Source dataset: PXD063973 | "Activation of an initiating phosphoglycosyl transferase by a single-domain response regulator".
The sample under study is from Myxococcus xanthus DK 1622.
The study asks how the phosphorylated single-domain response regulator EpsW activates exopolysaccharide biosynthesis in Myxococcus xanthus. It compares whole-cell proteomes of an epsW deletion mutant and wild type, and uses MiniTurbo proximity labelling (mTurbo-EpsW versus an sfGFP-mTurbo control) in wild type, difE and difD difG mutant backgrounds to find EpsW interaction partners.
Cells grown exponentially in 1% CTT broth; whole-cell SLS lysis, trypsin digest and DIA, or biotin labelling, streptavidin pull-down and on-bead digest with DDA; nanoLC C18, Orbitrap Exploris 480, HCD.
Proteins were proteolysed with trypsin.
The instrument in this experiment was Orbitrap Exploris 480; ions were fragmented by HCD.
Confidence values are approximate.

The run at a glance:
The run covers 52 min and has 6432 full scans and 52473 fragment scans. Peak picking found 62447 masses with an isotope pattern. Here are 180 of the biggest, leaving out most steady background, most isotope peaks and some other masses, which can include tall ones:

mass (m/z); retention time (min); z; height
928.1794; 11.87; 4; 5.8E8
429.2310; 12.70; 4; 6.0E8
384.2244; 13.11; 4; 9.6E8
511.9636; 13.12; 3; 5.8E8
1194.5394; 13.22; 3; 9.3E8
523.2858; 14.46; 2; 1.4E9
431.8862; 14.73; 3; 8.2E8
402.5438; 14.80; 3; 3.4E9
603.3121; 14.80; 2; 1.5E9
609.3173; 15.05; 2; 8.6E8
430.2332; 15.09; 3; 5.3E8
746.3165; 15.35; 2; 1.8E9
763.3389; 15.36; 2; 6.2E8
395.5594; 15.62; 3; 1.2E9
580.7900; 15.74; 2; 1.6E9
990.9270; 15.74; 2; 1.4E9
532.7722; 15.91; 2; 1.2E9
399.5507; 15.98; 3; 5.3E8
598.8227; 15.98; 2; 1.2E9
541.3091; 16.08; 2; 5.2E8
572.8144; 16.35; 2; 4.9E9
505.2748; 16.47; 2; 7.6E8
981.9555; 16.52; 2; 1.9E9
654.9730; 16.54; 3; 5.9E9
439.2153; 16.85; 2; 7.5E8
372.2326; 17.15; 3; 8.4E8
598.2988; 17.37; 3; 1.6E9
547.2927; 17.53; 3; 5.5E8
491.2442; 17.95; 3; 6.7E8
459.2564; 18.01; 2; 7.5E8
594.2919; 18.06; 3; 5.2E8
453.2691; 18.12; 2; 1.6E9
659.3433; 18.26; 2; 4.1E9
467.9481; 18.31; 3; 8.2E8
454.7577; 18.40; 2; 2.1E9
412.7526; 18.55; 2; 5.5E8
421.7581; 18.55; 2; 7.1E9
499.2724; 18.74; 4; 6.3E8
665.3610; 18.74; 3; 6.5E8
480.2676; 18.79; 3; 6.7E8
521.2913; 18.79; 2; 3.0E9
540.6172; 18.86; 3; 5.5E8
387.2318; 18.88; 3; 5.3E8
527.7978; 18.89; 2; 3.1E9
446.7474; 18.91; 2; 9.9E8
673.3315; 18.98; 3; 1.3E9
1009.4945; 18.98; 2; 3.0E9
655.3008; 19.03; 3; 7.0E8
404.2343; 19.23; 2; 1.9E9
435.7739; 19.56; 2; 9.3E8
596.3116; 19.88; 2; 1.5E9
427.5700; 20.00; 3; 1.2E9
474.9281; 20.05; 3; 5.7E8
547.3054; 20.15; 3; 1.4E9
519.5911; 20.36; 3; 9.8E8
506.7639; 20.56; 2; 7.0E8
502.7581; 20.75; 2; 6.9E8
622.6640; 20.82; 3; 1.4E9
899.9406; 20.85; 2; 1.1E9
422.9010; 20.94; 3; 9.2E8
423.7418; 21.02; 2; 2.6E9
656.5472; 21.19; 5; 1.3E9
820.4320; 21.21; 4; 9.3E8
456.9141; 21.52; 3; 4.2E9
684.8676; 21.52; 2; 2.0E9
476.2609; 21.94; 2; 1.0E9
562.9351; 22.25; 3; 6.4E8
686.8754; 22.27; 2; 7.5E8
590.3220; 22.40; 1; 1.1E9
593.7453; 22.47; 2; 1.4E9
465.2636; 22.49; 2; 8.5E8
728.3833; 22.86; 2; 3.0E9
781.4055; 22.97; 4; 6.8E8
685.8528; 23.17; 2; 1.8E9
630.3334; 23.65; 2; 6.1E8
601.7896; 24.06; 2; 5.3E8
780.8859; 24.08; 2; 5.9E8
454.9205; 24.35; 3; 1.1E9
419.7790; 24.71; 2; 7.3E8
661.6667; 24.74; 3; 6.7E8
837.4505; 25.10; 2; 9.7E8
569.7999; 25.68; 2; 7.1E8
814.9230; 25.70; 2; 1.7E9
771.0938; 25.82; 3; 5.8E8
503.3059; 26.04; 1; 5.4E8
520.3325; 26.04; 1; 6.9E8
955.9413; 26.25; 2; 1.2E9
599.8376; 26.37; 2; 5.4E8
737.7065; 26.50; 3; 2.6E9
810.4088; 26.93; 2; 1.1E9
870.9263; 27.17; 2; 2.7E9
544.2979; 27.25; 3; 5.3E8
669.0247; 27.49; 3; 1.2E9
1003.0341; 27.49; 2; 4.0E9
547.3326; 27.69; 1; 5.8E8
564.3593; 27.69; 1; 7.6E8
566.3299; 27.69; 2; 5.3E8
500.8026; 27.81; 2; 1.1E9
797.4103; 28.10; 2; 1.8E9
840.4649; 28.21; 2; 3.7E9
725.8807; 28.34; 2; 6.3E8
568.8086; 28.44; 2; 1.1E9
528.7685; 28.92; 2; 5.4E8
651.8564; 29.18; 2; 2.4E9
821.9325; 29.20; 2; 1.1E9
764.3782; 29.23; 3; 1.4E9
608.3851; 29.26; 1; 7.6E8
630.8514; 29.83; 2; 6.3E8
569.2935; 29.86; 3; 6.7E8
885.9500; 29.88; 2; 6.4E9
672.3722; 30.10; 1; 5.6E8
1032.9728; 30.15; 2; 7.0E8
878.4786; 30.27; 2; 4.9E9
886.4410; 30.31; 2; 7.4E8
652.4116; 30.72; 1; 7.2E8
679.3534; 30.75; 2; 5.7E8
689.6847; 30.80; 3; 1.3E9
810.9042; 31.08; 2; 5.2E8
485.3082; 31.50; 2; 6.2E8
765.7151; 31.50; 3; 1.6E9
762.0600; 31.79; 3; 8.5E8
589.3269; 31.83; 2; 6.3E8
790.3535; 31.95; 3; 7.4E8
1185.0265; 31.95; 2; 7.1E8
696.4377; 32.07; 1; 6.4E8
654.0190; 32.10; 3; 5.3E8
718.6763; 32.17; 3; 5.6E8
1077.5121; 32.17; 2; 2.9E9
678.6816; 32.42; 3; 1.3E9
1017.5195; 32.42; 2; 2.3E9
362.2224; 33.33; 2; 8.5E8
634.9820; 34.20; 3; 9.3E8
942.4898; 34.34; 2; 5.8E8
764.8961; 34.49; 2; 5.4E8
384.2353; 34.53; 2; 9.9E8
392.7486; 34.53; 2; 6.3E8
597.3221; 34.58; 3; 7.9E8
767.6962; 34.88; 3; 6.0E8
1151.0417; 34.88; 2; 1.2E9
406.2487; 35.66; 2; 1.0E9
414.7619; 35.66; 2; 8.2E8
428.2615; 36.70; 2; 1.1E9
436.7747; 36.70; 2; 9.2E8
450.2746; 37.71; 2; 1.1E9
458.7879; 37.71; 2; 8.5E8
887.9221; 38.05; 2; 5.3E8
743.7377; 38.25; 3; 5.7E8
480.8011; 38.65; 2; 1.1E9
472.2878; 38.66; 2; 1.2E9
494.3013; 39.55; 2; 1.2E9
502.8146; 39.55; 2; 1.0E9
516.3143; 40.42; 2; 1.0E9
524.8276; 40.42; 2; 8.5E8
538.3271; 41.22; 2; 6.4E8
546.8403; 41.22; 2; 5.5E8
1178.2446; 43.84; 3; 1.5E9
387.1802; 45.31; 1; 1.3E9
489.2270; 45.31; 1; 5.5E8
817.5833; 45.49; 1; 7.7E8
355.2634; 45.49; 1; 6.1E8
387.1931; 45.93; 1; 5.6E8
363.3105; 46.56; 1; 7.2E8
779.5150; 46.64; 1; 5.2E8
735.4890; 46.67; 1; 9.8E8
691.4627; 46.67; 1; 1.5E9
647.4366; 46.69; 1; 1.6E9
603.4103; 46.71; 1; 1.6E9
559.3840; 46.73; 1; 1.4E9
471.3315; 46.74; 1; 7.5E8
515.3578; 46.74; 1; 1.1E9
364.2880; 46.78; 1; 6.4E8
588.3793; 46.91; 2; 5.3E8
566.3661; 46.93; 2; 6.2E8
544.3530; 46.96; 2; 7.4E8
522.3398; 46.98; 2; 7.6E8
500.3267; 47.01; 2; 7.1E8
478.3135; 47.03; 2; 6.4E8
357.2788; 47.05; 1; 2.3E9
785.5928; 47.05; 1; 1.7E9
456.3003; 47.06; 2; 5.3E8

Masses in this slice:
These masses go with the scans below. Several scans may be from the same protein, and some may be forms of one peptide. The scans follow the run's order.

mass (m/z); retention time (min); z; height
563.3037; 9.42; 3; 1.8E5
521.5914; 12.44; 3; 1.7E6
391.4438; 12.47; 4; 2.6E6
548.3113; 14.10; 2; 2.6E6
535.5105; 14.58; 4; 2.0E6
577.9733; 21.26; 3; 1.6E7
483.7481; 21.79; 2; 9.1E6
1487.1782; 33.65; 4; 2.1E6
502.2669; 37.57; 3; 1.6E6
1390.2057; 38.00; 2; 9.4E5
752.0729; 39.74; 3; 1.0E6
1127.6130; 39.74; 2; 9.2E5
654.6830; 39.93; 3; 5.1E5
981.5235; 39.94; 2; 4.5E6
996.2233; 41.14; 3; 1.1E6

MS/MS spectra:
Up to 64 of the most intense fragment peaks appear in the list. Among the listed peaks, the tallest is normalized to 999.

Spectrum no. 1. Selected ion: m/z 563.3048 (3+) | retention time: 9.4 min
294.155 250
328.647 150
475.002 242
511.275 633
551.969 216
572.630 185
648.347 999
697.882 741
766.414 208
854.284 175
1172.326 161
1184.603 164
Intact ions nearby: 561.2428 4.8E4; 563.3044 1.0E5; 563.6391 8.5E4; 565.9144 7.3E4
Top hit: GVHVTATVRPEHAGTR (prob. 60%)
Marked peaks: 648.347 = y12^2, 697.882 = y13^2, 766.414 = y14^2, 511.275 = y14^3, 294.155 = b3

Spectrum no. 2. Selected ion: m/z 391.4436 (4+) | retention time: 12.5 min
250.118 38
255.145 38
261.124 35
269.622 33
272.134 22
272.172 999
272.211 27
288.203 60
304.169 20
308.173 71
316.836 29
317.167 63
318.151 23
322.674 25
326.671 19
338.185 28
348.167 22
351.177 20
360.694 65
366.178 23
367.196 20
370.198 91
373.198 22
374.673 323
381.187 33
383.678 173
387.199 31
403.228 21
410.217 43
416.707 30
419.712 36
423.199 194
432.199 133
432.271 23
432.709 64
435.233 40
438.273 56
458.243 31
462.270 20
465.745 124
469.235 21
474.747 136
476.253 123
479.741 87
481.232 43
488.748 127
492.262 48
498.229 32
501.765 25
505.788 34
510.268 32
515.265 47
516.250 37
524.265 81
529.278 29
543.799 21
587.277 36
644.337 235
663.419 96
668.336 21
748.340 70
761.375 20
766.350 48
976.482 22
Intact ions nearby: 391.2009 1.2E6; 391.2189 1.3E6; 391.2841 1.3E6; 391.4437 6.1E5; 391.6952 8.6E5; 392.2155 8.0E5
Top hit: EVHERDPLAEDPR (prob. 99%)
Marked peaks: 272.172 = y2, 387.199 = y3, 587.277 = y5, 366.178 = b3, 766.350 = b6, 383.678 = b6^2, 976.482 = b8, 488.748 = b8^2, 524.265 = b9^2, 255.145 = y2-NH3, 498.229 = y4-H2O, 348.167 = b3-H2O, 748.340 = b6-H2O, 374.673 = b6-H2O^2, 423.199 = b7-H2O^2, 479.741 = b8-H2O^2, 515.265 = b9-H2O^2, 338.185 = a3, 272.134 = internal-RD

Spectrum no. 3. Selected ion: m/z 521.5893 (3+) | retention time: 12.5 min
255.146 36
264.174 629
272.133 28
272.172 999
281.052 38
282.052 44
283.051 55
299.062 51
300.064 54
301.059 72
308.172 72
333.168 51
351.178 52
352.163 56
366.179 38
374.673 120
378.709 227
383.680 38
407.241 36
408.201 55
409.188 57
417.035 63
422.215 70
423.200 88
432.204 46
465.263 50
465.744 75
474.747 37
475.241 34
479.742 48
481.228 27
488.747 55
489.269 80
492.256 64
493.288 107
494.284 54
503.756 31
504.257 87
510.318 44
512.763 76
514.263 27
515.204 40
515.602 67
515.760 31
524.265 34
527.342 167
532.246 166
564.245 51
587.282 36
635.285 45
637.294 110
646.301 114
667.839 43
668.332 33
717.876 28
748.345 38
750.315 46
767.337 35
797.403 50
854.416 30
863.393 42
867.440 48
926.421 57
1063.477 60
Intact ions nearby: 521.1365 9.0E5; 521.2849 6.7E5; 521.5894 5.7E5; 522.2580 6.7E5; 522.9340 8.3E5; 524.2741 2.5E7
The same neutral mass as scan 2, at another charge and at about the same time. Recurring here: that scan's b3, b6^2, b8^2, b9^2, y2 and y5.
Top hit: EVHERDPLAEDPR (prob. 99%)
Marked peaks: 272.172 = y2, 587.282 = y5, 797.403 = y7, 667.839 = y11^2, 366.179 = b3, 383.680 = b6^2, 863.393 = b7, 432.204 = b7^2, 488.747 = b8^2, 524.265 = b9^2, 646.301 = b11^2, 255.146 = y2-NH3, 748.345 = b6-H2O, 374.673 = b6-H2O^2, 423.200 = b7-H2O^2, 479.742 = b8-H2O^2, 515.760 = b9-NH3^2, 637.294 = b11-H2O^2

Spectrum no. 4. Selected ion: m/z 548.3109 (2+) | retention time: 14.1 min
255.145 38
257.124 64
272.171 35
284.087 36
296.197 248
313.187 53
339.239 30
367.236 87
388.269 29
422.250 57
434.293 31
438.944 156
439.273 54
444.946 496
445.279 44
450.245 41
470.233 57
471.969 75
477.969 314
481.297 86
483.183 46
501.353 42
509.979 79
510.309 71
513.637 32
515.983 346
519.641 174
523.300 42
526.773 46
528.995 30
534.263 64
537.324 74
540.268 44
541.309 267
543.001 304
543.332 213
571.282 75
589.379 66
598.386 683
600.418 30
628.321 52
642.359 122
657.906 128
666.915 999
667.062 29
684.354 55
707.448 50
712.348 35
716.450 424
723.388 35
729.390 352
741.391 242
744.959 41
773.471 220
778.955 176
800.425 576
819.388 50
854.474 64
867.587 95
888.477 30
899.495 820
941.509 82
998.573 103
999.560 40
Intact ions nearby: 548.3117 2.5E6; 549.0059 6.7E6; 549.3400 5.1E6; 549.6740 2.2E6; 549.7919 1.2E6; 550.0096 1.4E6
Top hit: PVVASTPATPR (prob. 90%)
Marked peaks: 272.171 = y2, 541.309 = y5, 642.359 = y6, 729.390 = y7, 800.425 = y8, 899.495 = y9, 450.245 = y9^2, 998.573 = y10, 296.197 = b3, 367.236 = b4, 255.145 = y2-NH3, 523.300 = y5-H2O, 339.239 = a4

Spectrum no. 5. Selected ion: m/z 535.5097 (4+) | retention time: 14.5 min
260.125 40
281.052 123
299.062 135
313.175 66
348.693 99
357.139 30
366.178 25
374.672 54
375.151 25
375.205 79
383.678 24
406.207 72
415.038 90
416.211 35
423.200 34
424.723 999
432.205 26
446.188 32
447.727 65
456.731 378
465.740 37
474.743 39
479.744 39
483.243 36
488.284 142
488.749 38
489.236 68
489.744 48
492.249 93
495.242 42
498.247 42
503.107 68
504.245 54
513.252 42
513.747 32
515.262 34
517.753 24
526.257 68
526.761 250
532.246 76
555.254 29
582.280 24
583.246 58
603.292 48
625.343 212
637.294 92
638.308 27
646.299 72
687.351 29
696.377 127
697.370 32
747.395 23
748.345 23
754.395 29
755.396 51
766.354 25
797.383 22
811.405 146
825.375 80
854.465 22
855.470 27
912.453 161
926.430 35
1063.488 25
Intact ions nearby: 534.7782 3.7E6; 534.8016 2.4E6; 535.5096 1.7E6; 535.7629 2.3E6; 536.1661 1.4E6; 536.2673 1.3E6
Relative to scan 3, this peptide measures about 576.26 Da heavier. The peaks in common include scan 3's b3, b6^2, b7^2, b8^2 and b11^2.
Top hit: EVHERDPLAEDPRGYEAR (prob. 90%)
Marked peaks: 375.205 = y3, 424.723 = y7^2, 582.280 = y10^2, 687.351 = y12^2, 366.178 = b3, 766.354 = b6, 383.678 = b6^2, 432.205 = b7^2, 488.749 = b8^2, 646.299 = b11^2, 416.211 = y7-NH3^2, 748.345 = b6-H2O, 374.672 = b6-H2O^2, 423.200 = b7-H2O^2, 479.744 = b8-H2O^2, 515.262 = b9-H2O^2, 637.294 = b11-H2O^2, 603.292 = internal-PRGYE

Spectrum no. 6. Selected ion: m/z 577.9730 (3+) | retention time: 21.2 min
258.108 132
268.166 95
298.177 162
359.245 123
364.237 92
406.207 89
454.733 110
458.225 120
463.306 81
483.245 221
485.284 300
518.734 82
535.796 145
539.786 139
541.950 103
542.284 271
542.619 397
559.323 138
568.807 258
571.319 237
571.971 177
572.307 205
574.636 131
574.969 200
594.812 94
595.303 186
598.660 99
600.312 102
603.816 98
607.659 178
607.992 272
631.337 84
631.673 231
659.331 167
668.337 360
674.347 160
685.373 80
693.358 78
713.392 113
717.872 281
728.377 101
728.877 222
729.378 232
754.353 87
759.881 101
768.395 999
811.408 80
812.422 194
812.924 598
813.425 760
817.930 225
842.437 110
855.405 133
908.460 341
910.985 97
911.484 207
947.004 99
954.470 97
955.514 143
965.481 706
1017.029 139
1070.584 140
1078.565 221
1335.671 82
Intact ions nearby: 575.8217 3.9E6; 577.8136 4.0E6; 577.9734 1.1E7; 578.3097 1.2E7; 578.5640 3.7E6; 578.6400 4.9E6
Top hit: PVTVEQLGPHDAEALR (prob. 99%)
Marked peaks: 359.245 = y3, 559.323 = y5, 674.347 = y6, 811.408 = y7, 406.207 = y7^2, 908.460 = y8, 454.733 = y8^2, 965.481 = y9, 483.245 = y9^2, 1078.565 = y10, 539.786 = y10^2, 603.816 = y11^2, 1335.671 = y12, 668.337 = y12^2, 717.872 = y13^2, 768.395 = y14^2, 817.930 = y15^2, 298.177 = b3, 594.812 = y11-H2O^2, 595.303 = y11-NH3^2, 659.331 = y12-H2O^2, 759.881 = y14-NH3^2, 571.971 = prec-H2O^3, 258.108 = internal-EQ, 268.166 = internal-LGP, 458.225 = internal-TVEQ, 572.307 = prec-H2O^3 M+1

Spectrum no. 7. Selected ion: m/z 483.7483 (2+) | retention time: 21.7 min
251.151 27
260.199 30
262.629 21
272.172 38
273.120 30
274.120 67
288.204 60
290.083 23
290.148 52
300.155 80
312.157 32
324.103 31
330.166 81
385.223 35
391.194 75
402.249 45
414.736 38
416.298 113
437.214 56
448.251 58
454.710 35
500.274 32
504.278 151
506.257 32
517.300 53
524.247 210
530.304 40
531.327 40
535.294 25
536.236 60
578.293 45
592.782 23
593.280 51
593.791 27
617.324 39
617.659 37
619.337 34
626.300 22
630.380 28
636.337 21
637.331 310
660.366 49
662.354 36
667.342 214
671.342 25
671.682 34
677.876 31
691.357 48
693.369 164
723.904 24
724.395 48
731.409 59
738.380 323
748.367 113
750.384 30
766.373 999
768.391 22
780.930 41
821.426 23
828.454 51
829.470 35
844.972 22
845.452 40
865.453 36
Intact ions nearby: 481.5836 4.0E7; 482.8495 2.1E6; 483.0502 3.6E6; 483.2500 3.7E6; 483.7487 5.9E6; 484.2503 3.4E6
Top hit: TVELSFDR (prob. 99%)
Marked peaks: 290.148 = y2, 437.214 = y3, 524.247 = y4, 262.629 = y4^2, 637.331 = y5, 766.373 = y6, 330.166 = b3, 273.120 = y2-NH3, 748.367 = y6-H2O, 312.157 = b3-H2O
Further peaks fit a co-eluting peptide: ELGVYC[Carbamidomethyl]EIHRPDLPAEDIRK/5 at m/z 482.85, with 300.155 = b3, 416.298 = y3, 531.327 = y4, 660.366 = y5, 731.409 = y6, 828.454 = y7

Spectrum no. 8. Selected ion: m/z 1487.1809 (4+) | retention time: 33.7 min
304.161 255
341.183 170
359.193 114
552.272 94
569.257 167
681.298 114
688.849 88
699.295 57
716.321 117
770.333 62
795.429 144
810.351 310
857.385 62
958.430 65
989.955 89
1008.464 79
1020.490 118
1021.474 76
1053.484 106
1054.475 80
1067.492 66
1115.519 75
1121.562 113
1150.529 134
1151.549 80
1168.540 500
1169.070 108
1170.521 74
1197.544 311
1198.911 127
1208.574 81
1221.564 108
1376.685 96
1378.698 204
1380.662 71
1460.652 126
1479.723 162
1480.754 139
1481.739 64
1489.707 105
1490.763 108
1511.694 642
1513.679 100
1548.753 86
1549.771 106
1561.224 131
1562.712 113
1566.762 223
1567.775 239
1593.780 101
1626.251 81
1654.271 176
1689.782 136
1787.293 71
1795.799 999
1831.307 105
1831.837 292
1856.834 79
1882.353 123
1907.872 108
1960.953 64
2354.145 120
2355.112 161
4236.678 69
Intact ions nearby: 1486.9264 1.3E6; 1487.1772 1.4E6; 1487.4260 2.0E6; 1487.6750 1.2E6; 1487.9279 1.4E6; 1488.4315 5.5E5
Top hit: none found

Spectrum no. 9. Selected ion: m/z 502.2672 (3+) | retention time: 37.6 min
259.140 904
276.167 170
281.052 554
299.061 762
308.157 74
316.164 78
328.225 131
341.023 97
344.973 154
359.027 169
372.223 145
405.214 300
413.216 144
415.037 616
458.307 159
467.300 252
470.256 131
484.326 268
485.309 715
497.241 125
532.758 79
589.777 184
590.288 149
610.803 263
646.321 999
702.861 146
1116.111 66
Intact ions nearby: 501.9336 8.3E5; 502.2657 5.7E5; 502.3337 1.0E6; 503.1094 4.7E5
Top hit: unassigned

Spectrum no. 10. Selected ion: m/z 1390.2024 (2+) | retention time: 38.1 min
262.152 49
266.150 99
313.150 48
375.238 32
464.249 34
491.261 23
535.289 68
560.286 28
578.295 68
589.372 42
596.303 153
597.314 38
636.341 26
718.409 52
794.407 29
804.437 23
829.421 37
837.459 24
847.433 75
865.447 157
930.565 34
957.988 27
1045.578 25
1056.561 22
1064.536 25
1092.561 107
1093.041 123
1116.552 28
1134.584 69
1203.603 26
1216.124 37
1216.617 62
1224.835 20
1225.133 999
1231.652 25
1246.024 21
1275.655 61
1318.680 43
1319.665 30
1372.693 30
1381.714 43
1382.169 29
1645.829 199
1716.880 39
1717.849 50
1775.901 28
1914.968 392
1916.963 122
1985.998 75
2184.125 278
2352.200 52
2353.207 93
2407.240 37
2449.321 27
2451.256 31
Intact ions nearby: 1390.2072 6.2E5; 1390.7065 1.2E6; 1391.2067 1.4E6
Top hit: AASTPPAPTAPTAPTESGEDLVETLLSR (prob. 99%)
Marked peaks: 262.152 = y2, 375.238 = y3, 589.372 = y5, 718.409 = y6, 930.565 = y8, 1045.578 = y9, 1318.680 = y12, 1645.829 = y15, 1716.880 = y16, 1914.968 = y18, 957.988 = y18^2, 1985.998 = y19, 2184.125 = y21, 1092.561 = y21^2, 2352.200 = y23, 1225.133 = y24^2, 1275.655 = y25^2, 596.303 = b7, 794.407 = b9, 865.447 = b10, 1134.584 = b13, 1231.652 = b14, 1216.124 = y24-H2O^2, 1216.617 = y24-NH3^2, 313.150 = b4-H2O, 578.295 = b7-H2O, 847.433 = b10-H2O, 1116.552 = b13-H2O, 1381.714 = prec-NH3^2, 266.150 = internal-PPA, 464.249 = internal-PPAPT, 535.289 = internal-PPAPTA, 2353.207 = y23 M+1

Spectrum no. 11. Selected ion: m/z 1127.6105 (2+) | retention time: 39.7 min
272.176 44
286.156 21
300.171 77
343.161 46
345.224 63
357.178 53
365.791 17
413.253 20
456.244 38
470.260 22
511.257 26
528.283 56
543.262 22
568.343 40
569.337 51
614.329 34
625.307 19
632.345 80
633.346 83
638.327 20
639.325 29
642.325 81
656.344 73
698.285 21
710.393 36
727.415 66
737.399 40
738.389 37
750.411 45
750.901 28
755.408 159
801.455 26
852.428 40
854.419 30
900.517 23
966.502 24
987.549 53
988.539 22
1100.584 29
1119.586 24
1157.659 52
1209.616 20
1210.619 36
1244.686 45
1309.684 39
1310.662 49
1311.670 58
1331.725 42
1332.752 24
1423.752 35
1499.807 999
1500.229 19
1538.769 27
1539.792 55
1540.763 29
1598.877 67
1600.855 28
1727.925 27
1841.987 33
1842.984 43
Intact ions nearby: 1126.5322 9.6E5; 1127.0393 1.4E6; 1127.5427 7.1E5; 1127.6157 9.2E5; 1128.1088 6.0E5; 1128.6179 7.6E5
Top hit: WLLDQVPASSGISVEVLDVAR (prob. 99%)
Marked peaks: 345.224 = y3, 801.455 = y7, 900.517 = y8, 987.549 = y9, 1157.659 = y11, 1244.686 = y12, 1331.725 = y13, 1499.807 = y15, 750.411 = y15^2, 1598.877 = y16, 1841.987 = y18, 300.171 = b2, 413.253 = b3, 528.283 = b4, 656.344 = b5, 755.408 = b6, 614.329 = y12-NH3^2, 638.327 = b5-H2O, 639.325 = b5-NH3, 737.399 = b6-H2O, 738.389 = b6-NH3, 272.176 = a2, 727.415 = a6, 343.161 = internal-DQV, 357.178 = internal-LDQ, 456.244 = internal-LDQV, 470.260 = internal-LLDQ, 1842.984 = y18 M+1

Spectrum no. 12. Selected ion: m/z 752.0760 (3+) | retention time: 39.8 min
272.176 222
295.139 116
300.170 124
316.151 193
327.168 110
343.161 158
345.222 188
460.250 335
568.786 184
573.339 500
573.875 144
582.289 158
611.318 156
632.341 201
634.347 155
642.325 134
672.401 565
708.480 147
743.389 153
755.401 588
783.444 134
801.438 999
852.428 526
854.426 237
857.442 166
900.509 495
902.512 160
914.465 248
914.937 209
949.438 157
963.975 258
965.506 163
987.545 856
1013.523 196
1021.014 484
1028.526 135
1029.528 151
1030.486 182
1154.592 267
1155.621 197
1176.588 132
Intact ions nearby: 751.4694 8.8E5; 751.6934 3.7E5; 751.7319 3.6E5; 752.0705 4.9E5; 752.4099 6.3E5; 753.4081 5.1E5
The same neutral mass as scan 11, at another charge and at about the same time. The peaks in common include that scan's b2, b6, y3, y7, y8 and y9.
Top hit: WLLDQVPASSGISVEVLDVAR (prob. 99%)
Marked peaks: 345.222 = y3, 460.250 = y4, 573.339 = y5, 672.401 = y6, 801.438 = y7, 900.509 = y8, 987.545 = y9, 300.170 = b2, 755.401 = b6, 1154.592 = b11, 783.444 = y7-H2O, 272.176 = a2, 316.151 = internal-SVE, 343.161 = internal-DQV

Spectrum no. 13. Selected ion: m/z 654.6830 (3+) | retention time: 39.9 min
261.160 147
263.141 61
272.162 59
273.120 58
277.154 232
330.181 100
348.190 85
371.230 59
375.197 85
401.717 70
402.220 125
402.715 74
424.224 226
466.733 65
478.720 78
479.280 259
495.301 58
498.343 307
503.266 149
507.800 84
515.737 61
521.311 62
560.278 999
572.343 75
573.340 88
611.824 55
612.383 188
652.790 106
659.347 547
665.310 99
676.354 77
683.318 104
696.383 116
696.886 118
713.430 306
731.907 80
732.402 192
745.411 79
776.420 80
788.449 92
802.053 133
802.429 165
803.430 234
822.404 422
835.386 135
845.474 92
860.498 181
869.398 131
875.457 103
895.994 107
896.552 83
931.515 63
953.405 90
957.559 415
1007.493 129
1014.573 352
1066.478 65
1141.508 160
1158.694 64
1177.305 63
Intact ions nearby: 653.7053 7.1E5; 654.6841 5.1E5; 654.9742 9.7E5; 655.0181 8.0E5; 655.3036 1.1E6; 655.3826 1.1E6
Top hit: LFSVSADDLGPFTNPLLR (prob. 99%)
Marked peaks: 498.343 = y4, 612.383 = y5, 713.430 = y6, 860.498 = y7, 957.559 = y8, 479.280 = y8^2, 1014.573 = y9, 261.160 = b2, 348.190 = b3, 835.386 = b8, 330.181 = b3-H2O
Further peaks fit a co-eluting peptide: NAHSATTWSGQYVGGAEAR/3 at m/z 654.97, with 375.197 = y3, 560.278 = y6, 659.347 = y7, 1007.493 = y10, 1141.508 = b11

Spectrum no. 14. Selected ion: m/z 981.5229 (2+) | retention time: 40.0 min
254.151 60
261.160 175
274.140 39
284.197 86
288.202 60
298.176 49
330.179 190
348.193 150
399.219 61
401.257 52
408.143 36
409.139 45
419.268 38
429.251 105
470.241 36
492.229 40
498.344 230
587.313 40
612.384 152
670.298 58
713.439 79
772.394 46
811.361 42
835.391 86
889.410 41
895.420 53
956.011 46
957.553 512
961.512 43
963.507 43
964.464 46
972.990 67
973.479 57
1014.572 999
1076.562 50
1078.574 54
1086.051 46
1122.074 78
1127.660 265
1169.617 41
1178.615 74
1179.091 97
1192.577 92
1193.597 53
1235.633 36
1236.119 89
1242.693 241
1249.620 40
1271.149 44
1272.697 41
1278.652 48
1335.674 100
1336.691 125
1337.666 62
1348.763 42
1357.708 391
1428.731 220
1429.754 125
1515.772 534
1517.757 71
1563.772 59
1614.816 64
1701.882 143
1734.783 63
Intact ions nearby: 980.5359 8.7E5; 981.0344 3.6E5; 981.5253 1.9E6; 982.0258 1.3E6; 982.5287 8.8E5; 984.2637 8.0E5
Same neutral mass as scan 13, in a different charge state and at about the same time. Shared peaks include scan 13's b2, b3, b8, y4, y5, y6, y8 and y9.
Top hit: LFSVSADDLGPFTNPLLR (prob. 99%)
Marked peaks: 288.202 = y2, 498.344 = y4, 612.384 = y5, 713.439 = y6, 957.553 = y8, 1014.572 = y9, 1127.660 = y10, 1242.693 = y11, 1357.708 = y12, 1428.731 = y13, 1515.772 = y14, 1701.882 = y16, 261.160 = b2, 348.193 = b3, 835.391 = b8, 1249.620 = b12, 330.179 = b3-H2O, 429.251 = b4-H2O, 587.313 = b6-H2O, 972.990 = prec-NH3^2, 274.140 = internal-SVS

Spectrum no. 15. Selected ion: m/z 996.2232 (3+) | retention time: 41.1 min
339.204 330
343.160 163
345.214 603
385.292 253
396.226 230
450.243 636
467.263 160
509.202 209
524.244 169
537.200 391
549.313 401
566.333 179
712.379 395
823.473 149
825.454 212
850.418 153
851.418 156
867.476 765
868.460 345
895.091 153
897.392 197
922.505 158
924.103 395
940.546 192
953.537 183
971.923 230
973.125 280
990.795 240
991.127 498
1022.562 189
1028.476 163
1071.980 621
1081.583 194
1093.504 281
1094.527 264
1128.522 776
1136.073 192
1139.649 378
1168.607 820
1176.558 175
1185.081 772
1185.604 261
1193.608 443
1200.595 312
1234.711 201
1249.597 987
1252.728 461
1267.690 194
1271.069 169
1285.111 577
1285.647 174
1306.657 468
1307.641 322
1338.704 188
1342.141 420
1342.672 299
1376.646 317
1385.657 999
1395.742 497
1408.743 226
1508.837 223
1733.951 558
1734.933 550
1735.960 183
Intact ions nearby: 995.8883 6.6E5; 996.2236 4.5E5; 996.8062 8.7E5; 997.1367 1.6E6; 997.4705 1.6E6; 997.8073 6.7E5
Top hit: VGIIGTGATAVQAIPQLGAVSQQLYVFQR isolated at M+1 (prob. 99%)
Marked peaks: 450.243 = y3, 549.313 = y4, 712.379 = y5, 825.454 = y6, 953.537 = y7, 1081.583 = y8, 1168.607 = y9, 1267.690 = y10, 1338.704 = y11, 1395.742 = y12, 1508.837 = y13, 1733.951 = y15, 867.476 = y15^2, 940.546 = b11, 1139.649 = b13, 1252.728 = b14, 823.473 = b10-H2O, 1234.711 = b14-H2O, 339.204 = internal-IPQ, 396.226 = internal-PQLG, 467.263 = internal-PQLGA, 566.333 = internal-PQLGAV

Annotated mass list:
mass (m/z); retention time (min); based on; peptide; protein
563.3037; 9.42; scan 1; GVHVTATVRPEHAGTR (uncertain); TssC1 N-terminal domain-containing protein (Q1DG27), if the peptide is right
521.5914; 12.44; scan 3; EVHERDPLAEDPR; N-acetyltransferase domain-containing protein (Q1DCU9)
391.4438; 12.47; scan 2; EVHERDPLAEDPR; N-acetyltransferase domain-containing protein (Q1DCU9)
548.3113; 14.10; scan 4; PVVASTPATPR; -
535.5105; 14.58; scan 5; EVHERDPLAEDPRGYEAR; N-acetyltransferase domain-containing protein (Q1DCU9)
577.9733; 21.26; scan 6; PVTVEQLGPHDAEALR; N-acetyltransferase domain-containing protein (Q1DCU9)
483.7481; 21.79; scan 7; TVELSFDR; TssC1 N-terminal domain-containing protein (Q1DG27)
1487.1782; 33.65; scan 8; unassigned; -
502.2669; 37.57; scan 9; unassigned; -
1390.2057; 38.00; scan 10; AASTPPAPTAPTAPTESGEDLVETLLSR; TssC1 N-terminal domain-containing protein (Q1DG27)
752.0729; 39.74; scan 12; WLLDQVPASSGISVEVLDVAR; TssC1 N-terminal domain-containing protein (Q1DG27)
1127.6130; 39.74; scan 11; WLLDQVPASSGISVEVLDVAR; TssC1 N-terminal domain-containing protein (Q1DG27)
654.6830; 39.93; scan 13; LFSVSADDLGPFTNPLLR; N-acetyltransferase domain-containing protein (Q1DCU9)
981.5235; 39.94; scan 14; LFSVSADDLGPFTNPLLR; N-acetyltransferase domain-containing protein (Q1DCU9)
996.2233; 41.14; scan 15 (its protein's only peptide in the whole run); VGIIGTGATAVQAIPQLGAVSQQLYVFQR isolated at M+1; Monooxygenase, flavin-binding family (Q1D8E0) (rests on one peptide)

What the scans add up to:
- Scans 2, 3, 5, 6, 13 and 14: 4 peptides of N-acetyltransferase domain-containing protein (MXAN_1267, Q1DCU9). These scans cover residues 24-39, 146-163 and 183-200 of its 300 residues.
- Scans 7, 10, 11 and 12: 3 peptides of TssC1 N-terminal domain-containing protein (MXAN_0113, Q1DG27). These scans cover residues 69-76, 139-166 and 241-261 of its 560 residues. Scan 1 may belong here too.